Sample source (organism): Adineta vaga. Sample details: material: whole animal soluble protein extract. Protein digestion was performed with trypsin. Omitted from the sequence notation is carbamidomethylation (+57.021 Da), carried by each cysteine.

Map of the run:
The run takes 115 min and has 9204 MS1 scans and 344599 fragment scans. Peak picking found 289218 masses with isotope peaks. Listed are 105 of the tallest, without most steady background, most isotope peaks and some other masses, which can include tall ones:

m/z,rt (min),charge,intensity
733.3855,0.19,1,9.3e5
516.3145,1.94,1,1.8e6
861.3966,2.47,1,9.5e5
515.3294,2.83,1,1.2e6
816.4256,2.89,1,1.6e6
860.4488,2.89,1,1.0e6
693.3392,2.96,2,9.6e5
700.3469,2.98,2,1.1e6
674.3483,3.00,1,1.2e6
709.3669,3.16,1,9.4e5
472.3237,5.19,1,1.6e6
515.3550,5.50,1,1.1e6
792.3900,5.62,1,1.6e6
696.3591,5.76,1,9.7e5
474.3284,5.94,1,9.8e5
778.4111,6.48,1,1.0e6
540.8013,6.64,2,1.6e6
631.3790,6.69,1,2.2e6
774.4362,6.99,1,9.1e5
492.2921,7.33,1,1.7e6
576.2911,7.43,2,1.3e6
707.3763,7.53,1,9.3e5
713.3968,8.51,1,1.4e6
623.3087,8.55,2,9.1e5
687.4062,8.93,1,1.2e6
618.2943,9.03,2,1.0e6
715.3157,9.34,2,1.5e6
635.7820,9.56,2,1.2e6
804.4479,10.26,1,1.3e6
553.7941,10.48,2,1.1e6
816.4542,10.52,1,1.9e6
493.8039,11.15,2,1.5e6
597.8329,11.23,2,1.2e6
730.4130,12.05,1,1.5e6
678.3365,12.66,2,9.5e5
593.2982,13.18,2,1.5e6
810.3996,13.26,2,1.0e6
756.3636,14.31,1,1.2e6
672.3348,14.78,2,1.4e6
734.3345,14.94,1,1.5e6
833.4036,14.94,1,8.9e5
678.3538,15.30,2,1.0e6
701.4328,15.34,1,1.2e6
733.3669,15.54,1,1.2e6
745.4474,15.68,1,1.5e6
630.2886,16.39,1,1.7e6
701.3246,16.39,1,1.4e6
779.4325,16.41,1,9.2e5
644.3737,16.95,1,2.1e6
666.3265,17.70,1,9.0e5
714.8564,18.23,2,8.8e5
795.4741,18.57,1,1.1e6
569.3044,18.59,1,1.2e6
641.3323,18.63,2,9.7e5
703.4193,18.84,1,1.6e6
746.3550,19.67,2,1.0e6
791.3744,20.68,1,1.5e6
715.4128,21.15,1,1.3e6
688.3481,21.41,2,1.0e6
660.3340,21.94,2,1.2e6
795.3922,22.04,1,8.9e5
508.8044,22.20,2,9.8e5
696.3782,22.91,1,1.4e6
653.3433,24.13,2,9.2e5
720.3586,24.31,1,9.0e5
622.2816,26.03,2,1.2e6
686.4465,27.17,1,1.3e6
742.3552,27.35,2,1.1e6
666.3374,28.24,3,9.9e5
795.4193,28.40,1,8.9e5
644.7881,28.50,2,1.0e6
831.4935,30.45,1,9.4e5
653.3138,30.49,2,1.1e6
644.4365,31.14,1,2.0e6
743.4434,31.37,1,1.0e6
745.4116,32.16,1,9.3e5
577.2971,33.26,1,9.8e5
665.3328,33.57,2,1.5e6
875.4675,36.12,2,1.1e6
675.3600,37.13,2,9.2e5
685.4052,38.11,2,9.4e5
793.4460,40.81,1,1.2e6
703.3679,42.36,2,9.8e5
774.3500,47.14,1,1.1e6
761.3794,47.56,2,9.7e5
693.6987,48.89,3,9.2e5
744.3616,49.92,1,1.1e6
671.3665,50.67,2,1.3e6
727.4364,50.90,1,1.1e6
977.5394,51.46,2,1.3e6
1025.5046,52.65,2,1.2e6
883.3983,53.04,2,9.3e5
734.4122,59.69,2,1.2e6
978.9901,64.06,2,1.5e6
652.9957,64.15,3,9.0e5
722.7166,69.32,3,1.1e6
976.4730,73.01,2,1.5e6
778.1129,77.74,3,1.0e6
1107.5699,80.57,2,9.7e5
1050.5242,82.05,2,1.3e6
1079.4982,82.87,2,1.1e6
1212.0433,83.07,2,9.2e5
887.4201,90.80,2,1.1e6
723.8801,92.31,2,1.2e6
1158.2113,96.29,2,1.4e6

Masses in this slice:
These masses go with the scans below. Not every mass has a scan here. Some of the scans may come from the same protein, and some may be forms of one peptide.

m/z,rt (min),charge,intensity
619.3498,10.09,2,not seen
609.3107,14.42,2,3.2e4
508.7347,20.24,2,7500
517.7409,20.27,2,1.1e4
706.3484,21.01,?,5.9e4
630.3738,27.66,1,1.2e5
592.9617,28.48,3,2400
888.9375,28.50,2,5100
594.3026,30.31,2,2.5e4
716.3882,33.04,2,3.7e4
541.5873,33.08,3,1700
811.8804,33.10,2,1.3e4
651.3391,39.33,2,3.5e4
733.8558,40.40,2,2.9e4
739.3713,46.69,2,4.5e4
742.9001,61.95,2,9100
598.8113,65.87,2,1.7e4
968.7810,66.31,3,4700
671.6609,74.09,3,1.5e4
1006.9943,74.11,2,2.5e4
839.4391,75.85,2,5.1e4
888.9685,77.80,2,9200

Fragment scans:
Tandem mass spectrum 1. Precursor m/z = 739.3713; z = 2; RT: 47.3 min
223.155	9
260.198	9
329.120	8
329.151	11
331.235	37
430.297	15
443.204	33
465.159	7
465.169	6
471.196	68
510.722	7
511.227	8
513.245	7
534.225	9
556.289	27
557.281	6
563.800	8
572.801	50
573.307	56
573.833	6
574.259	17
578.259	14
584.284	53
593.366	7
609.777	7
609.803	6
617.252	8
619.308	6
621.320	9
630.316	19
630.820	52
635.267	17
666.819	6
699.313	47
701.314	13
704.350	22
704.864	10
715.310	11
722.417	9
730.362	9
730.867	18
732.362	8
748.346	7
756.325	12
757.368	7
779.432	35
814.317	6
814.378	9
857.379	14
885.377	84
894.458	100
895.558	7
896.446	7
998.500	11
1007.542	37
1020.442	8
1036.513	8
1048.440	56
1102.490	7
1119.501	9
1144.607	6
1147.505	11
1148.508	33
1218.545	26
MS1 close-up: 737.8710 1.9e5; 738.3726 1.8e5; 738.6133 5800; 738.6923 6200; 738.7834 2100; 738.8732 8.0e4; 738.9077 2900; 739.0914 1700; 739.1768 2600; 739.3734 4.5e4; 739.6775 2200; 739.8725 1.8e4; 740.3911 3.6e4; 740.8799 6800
Fragment ions: [(260.198, "y2"), (331.235, "y3"), (430.297, "y4"), (593.366, "y5"), (722.417, "y6"), (779.432, "y7"), (894.458, "y8"), (1007.542, "y9"), (1144.607, "y10"), (572.801, "y10^2"), (630.316, "y11^2"), (471.196, "b4"), (584.284, "b5"), (699.313, "b6"), (756.325, "b7"), (885.377, "b8"), (1048.440, "b9"), (1147.505, "b10"), (574.259, "b10^2"), (1218.545, "b11"), (609.777, "b11^2"), (563.800, "y10-H2O^2"), (621.320, "y11-H2O^2"), (443.204, "a4"), (556.289, "a5"), (857.379, "a8"), (1020.442, "a9"), (730.362, "precursor-H2O^2"), (730.867, "precursor-NH3^2"), (513.245, "internal-FDHI"), (573.307, "y10^2 isotope")]
Sequence: AFDHIDGEYVAIK
Assignment confidence: 0.99
From: Protein kinase domain-containing protein (EDS130_LOCUS6893, A0A813VMB5, Adineta ricciae)

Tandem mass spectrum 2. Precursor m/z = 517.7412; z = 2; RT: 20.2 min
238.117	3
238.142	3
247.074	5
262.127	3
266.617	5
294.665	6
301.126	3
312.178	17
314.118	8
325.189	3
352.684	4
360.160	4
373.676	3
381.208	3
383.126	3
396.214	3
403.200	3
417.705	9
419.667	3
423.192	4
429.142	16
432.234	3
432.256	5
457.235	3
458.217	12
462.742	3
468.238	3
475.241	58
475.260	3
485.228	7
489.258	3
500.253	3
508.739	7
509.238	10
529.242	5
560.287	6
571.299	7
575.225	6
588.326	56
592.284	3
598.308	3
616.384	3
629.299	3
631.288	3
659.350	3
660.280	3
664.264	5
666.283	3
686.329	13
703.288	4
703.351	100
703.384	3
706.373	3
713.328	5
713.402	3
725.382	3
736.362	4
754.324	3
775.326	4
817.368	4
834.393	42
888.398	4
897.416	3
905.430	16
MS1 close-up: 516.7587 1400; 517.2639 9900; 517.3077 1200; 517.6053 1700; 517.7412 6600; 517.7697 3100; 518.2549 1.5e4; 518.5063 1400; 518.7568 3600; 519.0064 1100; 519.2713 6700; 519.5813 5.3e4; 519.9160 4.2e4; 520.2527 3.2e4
Fragment ions: [(312.178, "y2"), (475.241, "y3"), (588.326, "y4"), (294.665, "y4^2"), (703.351, "y5"), (834.393, "y6"), (905.430, "y7"), (458.217, "y3-NH3"), (571.299, "y4-NH3"), (686.329, "y5-NH3"), (817.368, "y6-NH3"), (888.398, "y7-NH3"), (314.118, "b3-H2O"), (429.142, "b4-H2O"), (508.739, "precursor-H2O^2"), (247.074, "internal-MD"), (360.160, "internal-MDL"), (529.242, "internal-DLYH")]
Sequence: EAMDLYHR
Assignment confidence: 0.99
From: Uncharacterized protein (XAT740_LOCUS37904, A0A815QYK9, Adineta ricciae)

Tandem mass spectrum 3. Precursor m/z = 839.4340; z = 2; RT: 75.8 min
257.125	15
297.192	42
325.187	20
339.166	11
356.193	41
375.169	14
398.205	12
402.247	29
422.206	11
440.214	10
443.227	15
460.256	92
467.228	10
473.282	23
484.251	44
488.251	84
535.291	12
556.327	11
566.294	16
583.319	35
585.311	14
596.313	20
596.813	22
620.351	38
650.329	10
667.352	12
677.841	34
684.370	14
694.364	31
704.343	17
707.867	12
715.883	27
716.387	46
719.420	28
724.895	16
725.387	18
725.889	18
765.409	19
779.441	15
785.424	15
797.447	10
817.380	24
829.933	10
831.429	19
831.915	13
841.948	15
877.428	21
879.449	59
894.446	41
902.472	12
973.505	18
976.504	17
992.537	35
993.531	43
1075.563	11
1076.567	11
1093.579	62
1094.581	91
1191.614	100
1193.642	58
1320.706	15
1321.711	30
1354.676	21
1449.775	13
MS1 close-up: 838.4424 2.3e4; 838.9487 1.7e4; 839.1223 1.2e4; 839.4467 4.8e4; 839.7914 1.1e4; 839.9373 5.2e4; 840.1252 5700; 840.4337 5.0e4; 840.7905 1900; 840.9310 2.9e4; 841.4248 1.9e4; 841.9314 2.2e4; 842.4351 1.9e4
Fragment ions: none
Sequence: no reliable match

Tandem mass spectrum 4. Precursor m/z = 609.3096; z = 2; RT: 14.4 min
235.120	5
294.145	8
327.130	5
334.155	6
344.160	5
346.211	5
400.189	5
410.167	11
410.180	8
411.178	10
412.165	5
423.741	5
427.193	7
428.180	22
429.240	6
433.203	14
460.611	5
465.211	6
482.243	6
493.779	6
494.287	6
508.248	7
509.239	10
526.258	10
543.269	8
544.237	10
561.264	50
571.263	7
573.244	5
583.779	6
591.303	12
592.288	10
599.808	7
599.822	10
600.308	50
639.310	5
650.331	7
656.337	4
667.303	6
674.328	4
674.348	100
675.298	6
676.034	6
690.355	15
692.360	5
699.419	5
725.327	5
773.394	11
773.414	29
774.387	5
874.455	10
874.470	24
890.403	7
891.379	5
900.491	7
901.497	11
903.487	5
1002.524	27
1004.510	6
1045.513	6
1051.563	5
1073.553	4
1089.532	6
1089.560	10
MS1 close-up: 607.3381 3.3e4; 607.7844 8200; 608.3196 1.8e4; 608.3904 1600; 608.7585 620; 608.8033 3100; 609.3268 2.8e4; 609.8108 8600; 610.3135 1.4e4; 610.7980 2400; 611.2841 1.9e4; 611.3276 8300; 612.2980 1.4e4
Fragment ions: [(433.203, "y3"), (561.264, "y4"), (674.348, "y5"), (773.414, "y6"), (874.470, "y7"), (1002.524, "y8"), (1089.560, "y9"), (344.160, "b3"), (544.237, "y4-NH3"), (656.337, "y5-H2O"), (327.130, "b3-NH3"), (427.193, "b4-H2O"), (428.180, "b4-NH3"), (526.258, "b5-H2O"), (600.308, "precursor-H2O^2")]
Sequence: QSQTVLQEER
Assignment confidence: 0.99
From: Uncharacterized protein (EDS130_LOCUS933, A0A813MUX0, Adineta ricciae)

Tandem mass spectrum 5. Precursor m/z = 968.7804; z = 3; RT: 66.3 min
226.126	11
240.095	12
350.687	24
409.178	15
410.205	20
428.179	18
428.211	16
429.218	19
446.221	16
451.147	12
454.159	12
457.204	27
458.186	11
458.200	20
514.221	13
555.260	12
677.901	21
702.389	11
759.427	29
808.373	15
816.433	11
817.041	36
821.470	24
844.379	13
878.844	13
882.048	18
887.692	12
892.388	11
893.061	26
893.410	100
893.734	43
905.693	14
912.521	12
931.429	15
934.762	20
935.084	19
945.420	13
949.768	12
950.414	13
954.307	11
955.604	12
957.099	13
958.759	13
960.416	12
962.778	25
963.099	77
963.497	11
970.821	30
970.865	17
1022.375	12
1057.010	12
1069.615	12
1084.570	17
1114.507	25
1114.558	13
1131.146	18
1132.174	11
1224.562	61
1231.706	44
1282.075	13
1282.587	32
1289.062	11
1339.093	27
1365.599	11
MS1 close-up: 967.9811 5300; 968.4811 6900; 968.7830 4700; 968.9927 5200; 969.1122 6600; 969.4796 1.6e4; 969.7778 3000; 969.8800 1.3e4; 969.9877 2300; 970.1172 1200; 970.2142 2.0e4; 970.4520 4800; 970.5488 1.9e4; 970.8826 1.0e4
Fragment ions: [(702.389, "y5"), (816.433, "y13^2"), (1057.010, "y17^2"), (1114.507, "y18^2"), (1224.562, "y20^2"), (1282.075, "y21^2"), (1339.093, "y22^2"), (893.061, "y22^3"), (457.204, "b4"), (514.221, "b5"), (1022.375, "b9"), (960.416, "b16^2"), (1365.599, "b23^2"), (962.778, "precursor-H2O^3"), (963.099, "precursor-NH3^3"), (451.147, "internal-DGYD"), (1282.587, "y21^2 isotope")]
Sequence: NLNDGYDDDNHDYIVRPGEVWLER
Assignment confidence: 0.90
From: Protein kinase domain-containing protein (EDS130_LOCUS6893, A0A813VMB5, Adineta ricciae)

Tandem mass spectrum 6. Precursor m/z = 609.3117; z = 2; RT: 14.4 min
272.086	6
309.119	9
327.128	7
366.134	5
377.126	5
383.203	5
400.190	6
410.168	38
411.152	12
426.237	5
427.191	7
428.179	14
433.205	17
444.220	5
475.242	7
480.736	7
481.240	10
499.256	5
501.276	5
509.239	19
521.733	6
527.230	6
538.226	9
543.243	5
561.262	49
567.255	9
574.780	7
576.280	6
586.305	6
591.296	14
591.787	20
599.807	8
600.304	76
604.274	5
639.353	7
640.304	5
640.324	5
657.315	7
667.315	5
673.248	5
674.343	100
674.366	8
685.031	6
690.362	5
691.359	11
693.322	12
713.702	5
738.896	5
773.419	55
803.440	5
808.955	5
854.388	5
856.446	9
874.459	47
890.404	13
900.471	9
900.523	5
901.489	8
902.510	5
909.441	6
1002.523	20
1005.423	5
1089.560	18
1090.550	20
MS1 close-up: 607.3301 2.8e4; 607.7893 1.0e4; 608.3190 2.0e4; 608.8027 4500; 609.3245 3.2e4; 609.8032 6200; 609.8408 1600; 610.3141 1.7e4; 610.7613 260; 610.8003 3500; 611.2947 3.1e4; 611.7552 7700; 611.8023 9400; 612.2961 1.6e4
Same precursor as scan 4 and at about the same time. The peaks in common include that scan's y3, y4, y5, y6, y7, y8 and y9.
Fragment ions: [(433.205, "y3"), (561.262, "y4"), (674.343, "y5"), (773.419, "y6"), (874.459, "y7"), (1002.523, "y8"), (1089.560, "y9"), (543.243, "y4-H2O"), (657.315, "y5-NH3"), (856.446, "y7-H2O"), (327.128, "b3-NH3"), (427.191, "b4-H2O"), (428.179, "b4-NH3"), (639.353, "b6-H2O"), (640.324, "b6-NH3"), (600.304, "precursor-H2O^2")]
Sequence: QSQTVLQEER
Assignment confidence: 0.99
From: Uncharacterized protein (EDS130_LOCUS933, A0A813MUX0, Adineta ricciae)

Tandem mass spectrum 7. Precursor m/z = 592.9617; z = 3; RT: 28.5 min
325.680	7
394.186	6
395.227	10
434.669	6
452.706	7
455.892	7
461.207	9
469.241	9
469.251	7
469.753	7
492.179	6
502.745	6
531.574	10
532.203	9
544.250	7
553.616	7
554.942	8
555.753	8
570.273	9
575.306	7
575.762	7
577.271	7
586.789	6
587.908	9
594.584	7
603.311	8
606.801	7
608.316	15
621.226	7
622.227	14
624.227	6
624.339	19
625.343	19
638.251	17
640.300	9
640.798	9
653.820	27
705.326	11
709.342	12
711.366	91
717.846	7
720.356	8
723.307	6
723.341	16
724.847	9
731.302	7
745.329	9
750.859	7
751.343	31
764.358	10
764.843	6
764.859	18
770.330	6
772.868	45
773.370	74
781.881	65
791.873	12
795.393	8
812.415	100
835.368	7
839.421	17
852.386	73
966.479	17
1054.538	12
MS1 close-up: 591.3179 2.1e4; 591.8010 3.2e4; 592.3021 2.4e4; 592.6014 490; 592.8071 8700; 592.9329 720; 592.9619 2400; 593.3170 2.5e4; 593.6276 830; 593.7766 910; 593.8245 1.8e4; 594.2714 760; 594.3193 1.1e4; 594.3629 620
Fragment ions: none
Sequence: not identified

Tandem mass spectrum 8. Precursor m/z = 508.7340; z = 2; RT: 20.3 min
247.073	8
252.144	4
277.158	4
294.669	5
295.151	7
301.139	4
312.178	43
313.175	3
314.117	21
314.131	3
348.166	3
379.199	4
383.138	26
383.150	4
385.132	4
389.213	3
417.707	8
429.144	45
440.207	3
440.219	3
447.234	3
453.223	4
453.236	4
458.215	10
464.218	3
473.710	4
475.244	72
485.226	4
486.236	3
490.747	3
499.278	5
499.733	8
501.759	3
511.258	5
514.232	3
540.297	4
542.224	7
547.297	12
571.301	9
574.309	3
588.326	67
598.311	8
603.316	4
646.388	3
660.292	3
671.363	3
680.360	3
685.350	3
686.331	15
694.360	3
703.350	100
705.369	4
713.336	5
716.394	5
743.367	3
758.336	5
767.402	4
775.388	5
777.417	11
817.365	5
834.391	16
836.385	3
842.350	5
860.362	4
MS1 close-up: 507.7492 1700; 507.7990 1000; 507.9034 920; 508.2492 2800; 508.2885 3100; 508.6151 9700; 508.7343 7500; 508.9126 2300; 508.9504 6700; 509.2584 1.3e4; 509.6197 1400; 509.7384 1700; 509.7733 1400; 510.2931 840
Against scan 2, the neutral mass is about 18.01 Da lighter. The peaks in common include scan 2's y2, y3, y4, y4^2, y5 and y6.
Fragment ions: [(312.178, "y2"), (475.244, "y3"), (588.326, "y4"), (294.669, "y4^2"), (703.350, "y5"), (834.391, "y6"), (417.707, "y6^2"), (453.223, "y7^2"), (314.117, "b3"), (429.144, "b4"), (542.224, "b5"), (842.350, "b7"), (295.151, "y2-NH3"), (458.215, "y3-NH3"), (571.301, "y4-NH3"), (685.350, "y5-H2O"), (686.331, "y5-NH3"), (817.365, "y6-NH3"), (514.232, "a5"), (499.733, "precursor-H2O^2"), (247.073, "internal-MD")]
Sequence: (pyro)-EAMDLYHR
Assignment confidence: 0.90
From: Uncharacterized protein (XAT740_LOCUS37904, A0A815QYK9, Adineta ricciae)

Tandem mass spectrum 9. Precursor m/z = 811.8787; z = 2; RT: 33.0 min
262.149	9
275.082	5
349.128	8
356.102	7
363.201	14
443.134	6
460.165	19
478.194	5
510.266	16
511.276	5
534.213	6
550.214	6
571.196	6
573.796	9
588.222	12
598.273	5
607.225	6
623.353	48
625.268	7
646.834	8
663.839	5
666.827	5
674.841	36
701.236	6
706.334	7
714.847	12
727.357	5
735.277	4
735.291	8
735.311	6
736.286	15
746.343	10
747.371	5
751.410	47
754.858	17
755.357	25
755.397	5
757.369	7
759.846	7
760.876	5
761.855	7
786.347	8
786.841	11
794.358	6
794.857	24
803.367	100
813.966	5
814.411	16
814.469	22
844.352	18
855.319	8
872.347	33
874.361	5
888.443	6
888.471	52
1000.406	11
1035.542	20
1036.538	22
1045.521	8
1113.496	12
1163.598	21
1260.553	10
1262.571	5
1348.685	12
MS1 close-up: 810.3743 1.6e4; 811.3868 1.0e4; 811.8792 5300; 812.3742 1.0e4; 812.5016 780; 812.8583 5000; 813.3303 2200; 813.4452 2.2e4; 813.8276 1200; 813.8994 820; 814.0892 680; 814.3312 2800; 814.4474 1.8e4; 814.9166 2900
Fragment ions: [(262.149, "y2"), (363.201, "y3"), (510.266, "y4"), (623.353, "y5"), (751.410, "y6"), (888.471, "y7"), (1035.542, "y8"), (1163.598, "y9"), (1348.685, "y11"), (674.841, "y11^2"), (754.858, "y12^2"), (275.082, "b2"), (460.165, "b4"), (588.222, "b5"), (735.291, "b6"), (872.347, "b7"), (1000.406, "b8"), (1113.496, "b9"), (1260.553, "b10"), (573.796, "y9-NH3^2"), (746.343, "y12-NH3^2"), (443.134, "b4-NH3"), (571.196, "b5-NH3"), (855.319, "b7-NH3"), (844.352, "a7"), (803.367, "precursor-NH3^2"), (755.357, "y12^2 isotope"), (1036.538, "y8 isotope")]
Sequence: NCGQQFHQLFTSR
Assignment confidence: 0.99
From: a variant or close relative of Uncharacterized protein (XAT740_LOCUS37904, A0A815QYK9, Adineta ricciae)

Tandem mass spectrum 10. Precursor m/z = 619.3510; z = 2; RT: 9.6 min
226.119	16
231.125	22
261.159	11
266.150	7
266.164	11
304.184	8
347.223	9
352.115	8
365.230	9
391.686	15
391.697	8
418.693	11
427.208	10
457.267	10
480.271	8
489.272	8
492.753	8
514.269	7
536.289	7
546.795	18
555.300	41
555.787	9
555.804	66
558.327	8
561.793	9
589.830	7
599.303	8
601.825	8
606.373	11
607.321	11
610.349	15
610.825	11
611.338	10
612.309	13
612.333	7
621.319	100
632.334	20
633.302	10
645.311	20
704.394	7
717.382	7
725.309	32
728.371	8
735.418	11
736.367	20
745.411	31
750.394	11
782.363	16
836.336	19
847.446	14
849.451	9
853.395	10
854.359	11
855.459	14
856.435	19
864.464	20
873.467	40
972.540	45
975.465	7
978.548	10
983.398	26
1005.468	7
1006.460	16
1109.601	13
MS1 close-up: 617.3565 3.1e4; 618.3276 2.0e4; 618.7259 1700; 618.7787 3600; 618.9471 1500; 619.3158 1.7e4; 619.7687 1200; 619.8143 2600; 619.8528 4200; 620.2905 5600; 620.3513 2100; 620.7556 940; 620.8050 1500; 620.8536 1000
Fragment ions: [(261.159, "y2"), (632.334, "y5"), (745.411, "y6"), (873.467, "y7"), (972.540, "y8"), (1109.601, "y9"), (555.300, "y9^2"), (266.164, "b2"), (365.230, "b3"), (606.373, "b5"), (735.418, "b6"), (864.464, "b7"), (489.272, "b8^2"), (728.371, "y6-NH3"), (855.459, "y7-H2O"), (856.435, "y7-NH3"), (546.795, "y9-NH3^2"), (347.223, "b3-H2O"), (847.446, "b7-NH3"), (480.271, "b8-H2O^2"), (610.349, "precursor-H2O^2"), (610.825, "precursor-NH3^2")]
Sequence: KHVQLEELNK
Assignment confidence: 0.99
From: Uncharacterized protein (XAT740_LOCUS37904, A0A815QYK9, Adineta ricciae)

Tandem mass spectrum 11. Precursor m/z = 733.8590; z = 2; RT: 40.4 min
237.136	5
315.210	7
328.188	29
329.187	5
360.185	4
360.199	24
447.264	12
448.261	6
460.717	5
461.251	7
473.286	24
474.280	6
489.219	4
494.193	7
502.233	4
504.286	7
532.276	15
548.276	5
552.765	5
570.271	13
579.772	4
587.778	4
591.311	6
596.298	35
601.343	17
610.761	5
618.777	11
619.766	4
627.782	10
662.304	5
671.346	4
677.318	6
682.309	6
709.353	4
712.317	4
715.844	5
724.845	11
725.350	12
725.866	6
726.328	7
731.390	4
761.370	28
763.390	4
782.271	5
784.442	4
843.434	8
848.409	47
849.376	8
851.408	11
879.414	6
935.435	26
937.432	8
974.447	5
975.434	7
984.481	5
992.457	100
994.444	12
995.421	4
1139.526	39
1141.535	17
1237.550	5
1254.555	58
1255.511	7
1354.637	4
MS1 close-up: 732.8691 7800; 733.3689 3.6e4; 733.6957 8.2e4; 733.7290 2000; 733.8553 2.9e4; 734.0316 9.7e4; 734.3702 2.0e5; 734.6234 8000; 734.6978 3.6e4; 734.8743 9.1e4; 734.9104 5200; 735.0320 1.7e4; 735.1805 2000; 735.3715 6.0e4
Fragment ions: [(360.199, "y3"), (473.286, "y4"), (601.343, "y5"), (761.370, "y6"), (848.409, "y7"), (935.435, "y8"), (992.457, "y9"), (1139.526, "y10"), (570.271, "y10^2"), (1254.555, "y11"), (627.782, "y11^2"), (677.318, "y12^2"), (328.188, "b3"), (532.276, "b5"), (994.444, "b9"), (974.447, "y9-H2O"), (975.434, "y9-NH3"), (618.777, "y11-H2O^2"), (504.286, "a5"), (724.845, "precursor-H2O^2"), (725.350, "precursor-NH3^2")]
Sequence: IVDFGSSCQIGQR
Assignment confidence: 0.99
From: Protein kinase domain-containing protein (EDS130_LOCUS6893, A0A813VMB5, Adineta ricciae)

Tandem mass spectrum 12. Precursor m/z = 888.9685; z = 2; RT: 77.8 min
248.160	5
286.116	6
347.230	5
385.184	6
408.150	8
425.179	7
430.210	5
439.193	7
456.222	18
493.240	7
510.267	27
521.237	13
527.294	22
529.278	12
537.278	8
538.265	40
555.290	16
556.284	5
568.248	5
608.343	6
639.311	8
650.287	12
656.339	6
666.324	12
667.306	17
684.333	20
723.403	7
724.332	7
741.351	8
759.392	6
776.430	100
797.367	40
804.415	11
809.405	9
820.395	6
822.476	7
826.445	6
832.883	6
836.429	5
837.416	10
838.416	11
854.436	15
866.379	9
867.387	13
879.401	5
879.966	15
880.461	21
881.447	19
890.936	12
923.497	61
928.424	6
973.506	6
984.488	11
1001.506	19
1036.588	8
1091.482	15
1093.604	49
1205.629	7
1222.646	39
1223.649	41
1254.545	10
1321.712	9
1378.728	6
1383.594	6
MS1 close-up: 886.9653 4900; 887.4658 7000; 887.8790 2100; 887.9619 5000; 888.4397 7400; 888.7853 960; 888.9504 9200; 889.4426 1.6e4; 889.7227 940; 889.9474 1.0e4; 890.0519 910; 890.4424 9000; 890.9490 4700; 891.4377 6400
Fragment ions: [(248.160, "y2"), (347.230, "y3"), (608.343, "y5"), (776.430, "y7"), (923.497, "y8"), (1036.588, "y9"), (1093.604, "y10"), (1222.646, "y11"), (1321.712, "y12"), (1378.728, "y13"), (456.222, "b5"), (555.290, "b6"), (684.333, "b7"), (741.351, "b8"), (854.436, "b9"), (1001.506, "b10"), (759.392, "y7-NH3"), (1205.629, "y11-NH3"), (439.193, "b5-NH3"), (537.278, "b6-H2O"), (538.265, "b6-NH3"), (666.324, "b7-H2O"), (667.306, "b7-NH3"), (724.332, "b8-NH3"), (836.429, "b9-H2O"), (837.416, "b9-NH3"), (984.488, "b10-NH3"), (527.294, "a6"), (656.339, "a7"), (826.445, "a9"), (973.506, "a10"), (879.966, "precursor-H2O^2"), (880.461, "precursor-NH3^2"), (286.116, "internal-NNG"), (385.184, "internal-NNGV"), (430.210, "internal-FPAN"), (529.278, "internal-PANFV"), (1223.649, "y11 isotope")]
Sequence: GINNGVEGLFPANFVTK
Assignment confidence: 0.99
From: Uncharacterized protein (XAT740_LOCUS37904, A0A815QYK9, Adineta ricciae)

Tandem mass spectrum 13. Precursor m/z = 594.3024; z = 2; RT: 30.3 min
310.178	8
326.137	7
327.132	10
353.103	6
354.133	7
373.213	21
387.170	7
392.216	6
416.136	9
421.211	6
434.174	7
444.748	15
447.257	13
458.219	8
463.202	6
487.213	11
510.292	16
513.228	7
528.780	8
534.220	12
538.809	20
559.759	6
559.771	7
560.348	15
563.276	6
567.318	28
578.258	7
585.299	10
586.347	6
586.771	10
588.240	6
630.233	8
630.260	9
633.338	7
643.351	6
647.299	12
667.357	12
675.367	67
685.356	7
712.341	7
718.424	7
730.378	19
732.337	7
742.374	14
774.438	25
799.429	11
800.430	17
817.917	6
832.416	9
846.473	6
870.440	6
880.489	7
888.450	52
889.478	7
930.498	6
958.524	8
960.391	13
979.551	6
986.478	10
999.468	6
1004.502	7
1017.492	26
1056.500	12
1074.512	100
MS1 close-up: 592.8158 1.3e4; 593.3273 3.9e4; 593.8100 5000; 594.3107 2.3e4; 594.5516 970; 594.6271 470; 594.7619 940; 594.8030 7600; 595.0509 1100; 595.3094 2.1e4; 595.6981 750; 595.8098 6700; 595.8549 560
Fragment ions: [(310.178, "y2"), (510.292, "y4"), (567.318, "y5"), (730.378, "y6"), (888.450, "y8"), (1017.492, "y9"), (1074.512, "y10"), (458.219, "b5"), (392.216, "y3-NH3"), (870.440, "y8-H2O"), (999.468, "y9-H2O"), (1056.500, "y10-H2O"), (585.299, "precursor-H2O^2"), (421.211, "internal-YGTV")]
Sequence: IGEGTYGTVYK
Assignment confidence: 0.99
From: Cell division protein kinase 5 (XAT740_LOCUS11120, A0A814DSW3, Adineta ricciae)

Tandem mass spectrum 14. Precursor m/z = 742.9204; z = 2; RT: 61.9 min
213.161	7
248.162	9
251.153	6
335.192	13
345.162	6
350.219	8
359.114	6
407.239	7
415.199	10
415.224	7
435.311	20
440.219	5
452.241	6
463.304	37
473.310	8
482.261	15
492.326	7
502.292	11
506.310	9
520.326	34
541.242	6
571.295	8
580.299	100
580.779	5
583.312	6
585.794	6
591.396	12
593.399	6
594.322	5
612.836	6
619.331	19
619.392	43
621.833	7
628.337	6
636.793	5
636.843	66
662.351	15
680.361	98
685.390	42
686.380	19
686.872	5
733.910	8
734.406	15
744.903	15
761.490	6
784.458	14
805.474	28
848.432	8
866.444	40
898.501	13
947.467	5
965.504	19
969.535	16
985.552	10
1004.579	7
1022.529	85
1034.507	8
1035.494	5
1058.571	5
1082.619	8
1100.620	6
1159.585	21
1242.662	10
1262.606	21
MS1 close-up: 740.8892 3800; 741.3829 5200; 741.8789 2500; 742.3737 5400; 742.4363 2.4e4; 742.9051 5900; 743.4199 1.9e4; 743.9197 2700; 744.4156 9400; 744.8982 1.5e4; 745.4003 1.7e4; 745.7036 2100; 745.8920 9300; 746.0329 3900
Fragment ions: none
Sequence: no reliable match

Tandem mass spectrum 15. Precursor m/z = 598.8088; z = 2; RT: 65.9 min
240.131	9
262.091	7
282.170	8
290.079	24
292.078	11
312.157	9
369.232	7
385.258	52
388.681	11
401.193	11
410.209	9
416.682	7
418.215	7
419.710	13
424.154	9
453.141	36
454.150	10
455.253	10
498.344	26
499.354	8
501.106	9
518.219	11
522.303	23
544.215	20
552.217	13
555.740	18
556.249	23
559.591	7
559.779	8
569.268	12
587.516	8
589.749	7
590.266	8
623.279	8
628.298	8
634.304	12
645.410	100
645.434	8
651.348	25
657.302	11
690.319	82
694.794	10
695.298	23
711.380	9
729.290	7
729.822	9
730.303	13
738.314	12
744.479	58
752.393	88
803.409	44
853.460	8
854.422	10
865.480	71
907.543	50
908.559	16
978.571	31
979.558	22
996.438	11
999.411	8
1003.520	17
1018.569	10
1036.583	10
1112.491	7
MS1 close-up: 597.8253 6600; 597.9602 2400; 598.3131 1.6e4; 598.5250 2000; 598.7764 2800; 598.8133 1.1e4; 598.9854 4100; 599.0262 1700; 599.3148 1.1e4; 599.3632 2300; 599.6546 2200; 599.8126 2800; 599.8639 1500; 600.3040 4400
Fragment ions: [(385.258, "y3"), (498.344, "y4"), (645.410, "y5"), (744.479, "y6"), (907.543, "y7"), (1036.583, "y8"), (290.079, "b2"), (453.141, "b3"), (552.217, "b4"), (1018.569, "y8-H2O"), (410.209, "internal-YVF")]
Sequence: CEYVFIPLR
Assignment confidence: 0.99
From: a variant or close relative of Uncharacterized protein (EDS130_LOCUS5746, A0A813U000, Adineta ricciae)
Probable co-eluting peptide: GCILTELSFR/2 at m/z 598.31, with y4 522.303, y5 651.348, y6 752.393, y7 865.480, y8 978.571

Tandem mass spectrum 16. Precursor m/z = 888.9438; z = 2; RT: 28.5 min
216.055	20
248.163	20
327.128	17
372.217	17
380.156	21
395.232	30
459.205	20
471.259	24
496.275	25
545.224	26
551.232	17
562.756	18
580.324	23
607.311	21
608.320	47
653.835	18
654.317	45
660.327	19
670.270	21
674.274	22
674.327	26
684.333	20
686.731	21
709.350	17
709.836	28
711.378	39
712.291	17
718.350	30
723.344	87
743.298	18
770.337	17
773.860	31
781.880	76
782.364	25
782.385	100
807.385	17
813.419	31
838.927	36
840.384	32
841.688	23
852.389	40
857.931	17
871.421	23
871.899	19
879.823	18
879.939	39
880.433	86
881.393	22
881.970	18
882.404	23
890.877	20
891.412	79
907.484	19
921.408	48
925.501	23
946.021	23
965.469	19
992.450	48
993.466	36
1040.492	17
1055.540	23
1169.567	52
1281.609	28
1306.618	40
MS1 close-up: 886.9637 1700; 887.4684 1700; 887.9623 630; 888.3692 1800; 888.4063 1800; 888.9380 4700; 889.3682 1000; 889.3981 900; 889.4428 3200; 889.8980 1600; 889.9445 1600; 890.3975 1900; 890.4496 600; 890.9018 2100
Fragment ions: none
Sequence: not identified

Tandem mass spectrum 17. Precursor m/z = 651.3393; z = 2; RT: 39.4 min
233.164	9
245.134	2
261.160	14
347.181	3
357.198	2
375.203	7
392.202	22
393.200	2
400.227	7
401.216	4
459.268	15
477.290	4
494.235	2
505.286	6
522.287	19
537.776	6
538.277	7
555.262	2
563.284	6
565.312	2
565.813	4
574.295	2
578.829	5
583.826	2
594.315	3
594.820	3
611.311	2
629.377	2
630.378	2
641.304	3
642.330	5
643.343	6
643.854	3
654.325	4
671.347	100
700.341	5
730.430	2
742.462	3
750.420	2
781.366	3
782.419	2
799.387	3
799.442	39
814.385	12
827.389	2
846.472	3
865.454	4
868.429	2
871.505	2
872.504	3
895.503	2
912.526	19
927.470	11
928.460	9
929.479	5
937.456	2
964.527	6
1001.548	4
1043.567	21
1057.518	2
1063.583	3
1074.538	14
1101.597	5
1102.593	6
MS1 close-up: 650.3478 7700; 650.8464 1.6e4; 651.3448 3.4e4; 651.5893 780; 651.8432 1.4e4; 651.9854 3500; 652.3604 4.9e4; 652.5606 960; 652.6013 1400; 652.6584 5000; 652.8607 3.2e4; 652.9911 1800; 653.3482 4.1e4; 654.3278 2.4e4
Fragment ions: [(563.284, "y4"), (700.341, "y5"), (814.385, "y6"), (927.470, "y7"), (1074.538, "y8"), (537.776, "y8^2"), (594.315, "y9^2"), (375.203, "b3"), (868.429, "b7"), (1057.518, "y8-NH3"), (642.330, "precursor-H2O^2"), (538.277, "y8^2 isotope"), (594.820, "y9^2 isotope")]
Sequence: NLFINHEWTK
Assignment confidence: 0.99
From: Uncharacterized protein (EDS130_LOCUS5746, A0A813U000, Adineta ricciae)

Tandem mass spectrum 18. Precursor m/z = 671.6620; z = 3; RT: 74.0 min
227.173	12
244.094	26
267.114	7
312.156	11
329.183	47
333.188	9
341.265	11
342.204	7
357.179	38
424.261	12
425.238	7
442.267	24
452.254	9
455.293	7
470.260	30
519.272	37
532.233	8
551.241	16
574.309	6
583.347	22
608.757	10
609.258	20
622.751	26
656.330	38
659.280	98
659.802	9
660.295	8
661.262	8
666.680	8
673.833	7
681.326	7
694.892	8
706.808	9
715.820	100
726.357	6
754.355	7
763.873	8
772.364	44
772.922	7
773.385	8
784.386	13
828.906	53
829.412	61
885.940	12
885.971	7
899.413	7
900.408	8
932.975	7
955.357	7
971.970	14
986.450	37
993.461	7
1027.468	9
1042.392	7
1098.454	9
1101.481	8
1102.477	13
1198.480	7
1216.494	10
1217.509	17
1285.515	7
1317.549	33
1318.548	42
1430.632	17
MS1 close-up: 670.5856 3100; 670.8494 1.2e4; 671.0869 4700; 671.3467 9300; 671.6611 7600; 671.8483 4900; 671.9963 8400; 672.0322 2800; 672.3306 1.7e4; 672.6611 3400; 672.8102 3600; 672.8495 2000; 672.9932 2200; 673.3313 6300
Fragment ions: [(333.188, "y2"), (519.272, "y3"), (656.330, "y4"), (784.386, "y5"), (899.413, "y6"), (986.450, "y7"), (1101.481, "y8"), (551.241, "y8^2"), (1216.494, "y9"), (608.757, "y9^2"), (1317.549, "y10"), (659.280, "y10^2"), (1430.632, "y11"), (715.820, "y11^2"), (772.364, "y12^2"), (828.906, "y13^2"), (244.094, "b3"), (357.179, "b4"), (470.260, "b5"), (583.347, "b6"), (1198.480, "y9-H2O"), (706.808, "y11-H2O^2"), (452.254, "b5-H2O"), (329.183, "a4"), (442.267, "a5"), (227.173, "internal-IL"), (342.204, "internal-DIL"), (829.412, "y13^2 isotope"), (900.408, "y6 isotope"), (1318.548, "y10 isotope")]
Sequence: AGDILIITDDSDQHWWK
Assignment confidence: 0.99
From: Uncharacterized protein (XAT740_LOCUS37904, A0A815QYK9, Adineta ricciae)

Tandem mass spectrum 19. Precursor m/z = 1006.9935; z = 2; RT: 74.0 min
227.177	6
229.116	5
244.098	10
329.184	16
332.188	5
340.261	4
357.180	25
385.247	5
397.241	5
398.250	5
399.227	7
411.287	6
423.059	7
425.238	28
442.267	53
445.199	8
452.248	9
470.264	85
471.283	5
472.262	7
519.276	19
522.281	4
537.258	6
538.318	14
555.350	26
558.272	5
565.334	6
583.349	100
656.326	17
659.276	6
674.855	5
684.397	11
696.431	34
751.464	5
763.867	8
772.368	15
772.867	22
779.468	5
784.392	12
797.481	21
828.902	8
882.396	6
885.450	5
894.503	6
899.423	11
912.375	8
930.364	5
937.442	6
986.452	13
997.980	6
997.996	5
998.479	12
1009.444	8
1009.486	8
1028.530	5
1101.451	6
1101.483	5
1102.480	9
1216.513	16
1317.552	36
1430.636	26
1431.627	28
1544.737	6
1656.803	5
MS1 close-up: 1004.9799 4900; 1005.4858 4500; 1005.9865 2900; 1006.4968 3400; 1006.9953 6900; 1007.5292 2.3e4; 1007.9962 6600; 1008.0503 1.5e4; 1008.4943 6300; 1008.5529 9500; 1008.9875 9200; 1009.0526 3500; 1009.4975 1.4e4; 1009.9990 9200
Same neutral mass as scan 18, in a different charge state and at about the same time. Shared peaks include that scan's y7, y8, y9, y10, y10^2, y11, y12^2 and y13^2.
Fragment ions: [(519.276, "y3"), (656.326, "y4"), (784.392, "y5"), (899.423, "y6"), (986.452, "y7"), (1101.483, "y8"), (1216.513, "y9"), (1317.552, "y10"), (659.276, "y10^2"), (1430.636, "y11"), (772.368, "y12^2"), (1656.803, "y13"), (828.902, "y13^2"), (885.450, "y14^2"), (357.180, "b4"), (470.264, "b5"), (583.349, "b6"), (696.431, "b7"), (797.481, "b8"), (882.396, "y6-NH3"), (452.248, "b5-H2O"), (565.334, "b6-H2O"), (779.468, "b8-H2O"), (894.503, "b9-H2O"), (329.184, "a4"), (442.267, "a5"), (555.350, "a6"), (997.980, "precursor-H2O^2"), (998.479, "precursor-NH3^2"), (227.177, "internal-IL"), (340.261, "internal-ILI"), (399.227, "internal-GDIL"), (772.867, "y12^2 isotope"), (1431.627, "y11 isotope")]
Sequence: AGDILIITDDSDQHWWK
Assignment confidence: 0.99
From: Uncharacterized protein (XAT740_LOCUS37904, A0A815QYK9, Adineta ricciae)

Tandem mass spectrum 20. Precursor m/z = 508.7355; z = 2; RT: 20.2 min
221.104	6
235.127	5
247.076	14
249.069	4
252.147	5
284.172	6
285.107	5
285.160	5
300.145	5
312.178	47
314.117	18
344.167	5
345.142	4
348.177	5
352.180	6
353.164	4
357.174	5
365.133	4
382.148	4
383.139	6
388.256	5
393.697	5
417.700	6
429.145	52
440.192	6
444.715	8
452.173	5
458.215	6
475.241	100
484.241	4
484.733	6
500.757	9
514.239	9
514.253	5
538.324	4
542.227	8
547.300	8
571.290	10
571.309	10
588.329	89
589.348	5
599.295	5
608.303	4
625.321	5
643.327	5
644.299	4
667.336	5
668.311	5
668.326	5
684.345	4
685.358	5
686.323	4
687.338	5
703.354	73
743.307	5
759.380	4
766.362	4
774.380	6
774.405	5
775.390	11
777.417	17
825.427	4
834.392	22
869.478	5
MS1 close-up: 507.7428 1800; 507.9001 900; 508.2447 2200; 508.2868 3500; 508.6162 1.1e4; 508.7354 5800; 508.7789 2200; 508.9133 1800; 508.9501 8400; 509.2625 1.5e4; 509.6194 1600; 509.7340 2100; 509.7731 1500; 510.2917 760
Same precursor as scan 8 and at about the same time. The peaks in common include that scan's b4, b5, y2, y3, y4, y5, y6 and y6^2.
Fragment ions: [(312.178, "y2"), (475.241, "y3"), (588.329, "y4"), (703.354, "y5"), (352.180, "y5^2"), (834.392, "y6"), (417.700, "y6^2"), (314.117, "b3"), (429.145, "b4"), (542.227, "b5"), (458.215, "y3-NH3"), (686.323, "y5-NH3"), (247.076, "internal-MD")]
Sequence: (pyro)-EAMDLYHR
Assignment confidence: 0.75
From: Uncharacterized protein (XAT740_LOCUS37904, A0A815QYK9, Adineta ricciae), if the peptide is right

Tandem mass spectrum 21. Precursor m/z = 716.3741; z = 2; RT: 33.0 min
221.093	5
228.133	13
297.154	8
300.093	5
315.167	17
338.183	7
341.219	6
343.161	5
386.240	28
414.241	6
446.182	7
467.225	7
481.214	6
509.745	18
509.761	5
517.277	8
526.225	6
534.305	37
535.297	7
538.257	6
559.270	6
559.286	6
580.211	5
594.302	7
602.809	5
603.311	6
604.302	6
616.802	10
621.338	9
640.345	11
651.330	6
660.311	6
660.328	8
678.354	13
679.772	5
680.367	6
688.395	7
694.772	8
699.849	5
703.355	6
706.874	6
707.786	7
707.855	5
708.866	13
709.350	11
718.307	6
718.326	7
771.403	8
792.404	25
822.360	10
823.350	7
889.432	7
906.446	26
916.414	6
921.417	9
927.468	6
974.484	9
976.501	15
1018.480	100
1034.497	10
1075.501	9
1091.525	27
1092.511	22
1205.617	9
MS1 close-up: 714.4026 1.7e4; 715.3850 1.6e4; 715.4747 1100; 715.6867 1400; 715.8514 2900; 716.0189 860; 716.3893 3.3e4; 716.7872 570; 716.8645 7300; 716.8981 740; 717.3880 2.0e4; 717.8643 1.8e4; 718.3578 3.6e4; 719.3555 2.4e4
Fragment ions: [(338.183, "y2"), (534.305, "y4"), (621.338, "y5"), (678.354, "y6"), (792.404, "y7"), (906.446, "y8"), (1034.497, "y9"), (1091.525, "y10"), (602.809, "y11^2"), (228.133, "b2"), (341.219, "b3"), (640.345, "b6"), (517.277, "y4-NH3"), (594.302, "y11-NH3^2"), (707.855, "precursor-NH3^2"), (603.311, "y11^2 isotope")]
Sequence: INIGQNNGSPVYR
Assignment confidence: 0.99
From: Plus3 domain-containing protein (OXD698_LOCUS3046, A0A818J3T1, Adineta steineri)

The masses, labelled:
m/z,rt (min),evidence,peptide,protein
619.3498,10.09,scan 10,KHVQLEELNK,Uncharacterized protein (A0A815QYK9)
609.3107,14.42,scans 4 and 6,QSQTVLQEER,Uncharacterized protein (A0A813MUX0)
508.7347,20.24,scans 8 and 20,(pyro)-EAMDLYHR,Uncharacterized protein (A0A815QYK9)
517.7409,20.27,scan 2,EAMDLYHR,Uncharacterized protein (A0A815QYK9)
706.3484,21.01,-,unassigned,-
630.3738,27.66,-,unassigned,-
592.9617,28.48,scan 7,unassigned,-
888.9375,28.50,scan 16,unassigned,-
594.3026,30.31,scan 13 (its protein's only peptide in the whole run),IGEGTYGTVYK,Cell division protein kinase 5 (A0A814DSW3) (rests on one peptide)
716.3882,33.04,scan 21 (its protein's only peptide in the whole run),INIGQNNGSPVYR,Plus3 domain-containing protein (A0A818J3T1) (rests on one peptide)
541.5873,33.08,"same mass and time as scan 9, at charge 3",NCGQQFHQLFTSR,a variant or close relative of Uncharacterized protein (A0A815QYK9)
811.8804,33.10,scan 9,NCGQQFHQLFTSR,a variant or close relative of Uncharacterized protein (A0A815QYK9)
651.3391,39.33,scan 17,NLFINHEWTK,Uncharacterized protein (A0A813U000)
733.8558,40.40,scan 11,IVDFGSSCQIGQR,Protein kinase domain-containing protein (A0A813VMB5)
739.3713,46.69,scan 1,AFDHIDGEYVAIK,Protein kinase domain-containing protein (A0A813VMB5)
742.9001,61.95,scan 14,unassigned,-
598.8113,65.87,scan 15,CEYVFIPLR,a variant or close relative of Uncharacterized protein (A0A813U000)
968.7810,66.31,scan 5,NLNDGYDDDNHDYIVRPGEVWLER,Protein kinase domain-containing protein (A0A813VMB5)
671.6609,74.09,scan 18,AGDILIITDDSDQHWWK,Uncharacterized protein (A0A815QYK9)
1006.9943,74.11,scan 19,AGDILIITDDSDQHWWK,Uncharacterized protein (A0A815QYK9)
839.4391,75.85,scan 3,unassigned,-
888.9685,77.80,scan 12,GINNGVEGLFPANFVTK,Uncharacterized protein (A0A815QYK9)

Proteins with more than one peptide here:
- Scans 1, 5 and 11: 3 peptides of Protein kinase domain-containing protein (EDS130_LOCUS6893, A0A813VMB5, Adineta ricciae). These scans cover residues 91-114, 132-144 and 261-273 of its 692 residues.
- Scans 2, 8, 9, 10, 12, 18 and 19: 5 peptides of Uncharacterized protein (XAT740_LOCUS37904, A0A815QYK9, Adineta ricciae) or of its close relatives. Scan 20 may belong here too.
- Scans 15 and 17: 2 peptides of Uncharacterized protein (EDS130_LOCUS5746, A0A813U000, Adineta ricciae) or of its close relatives.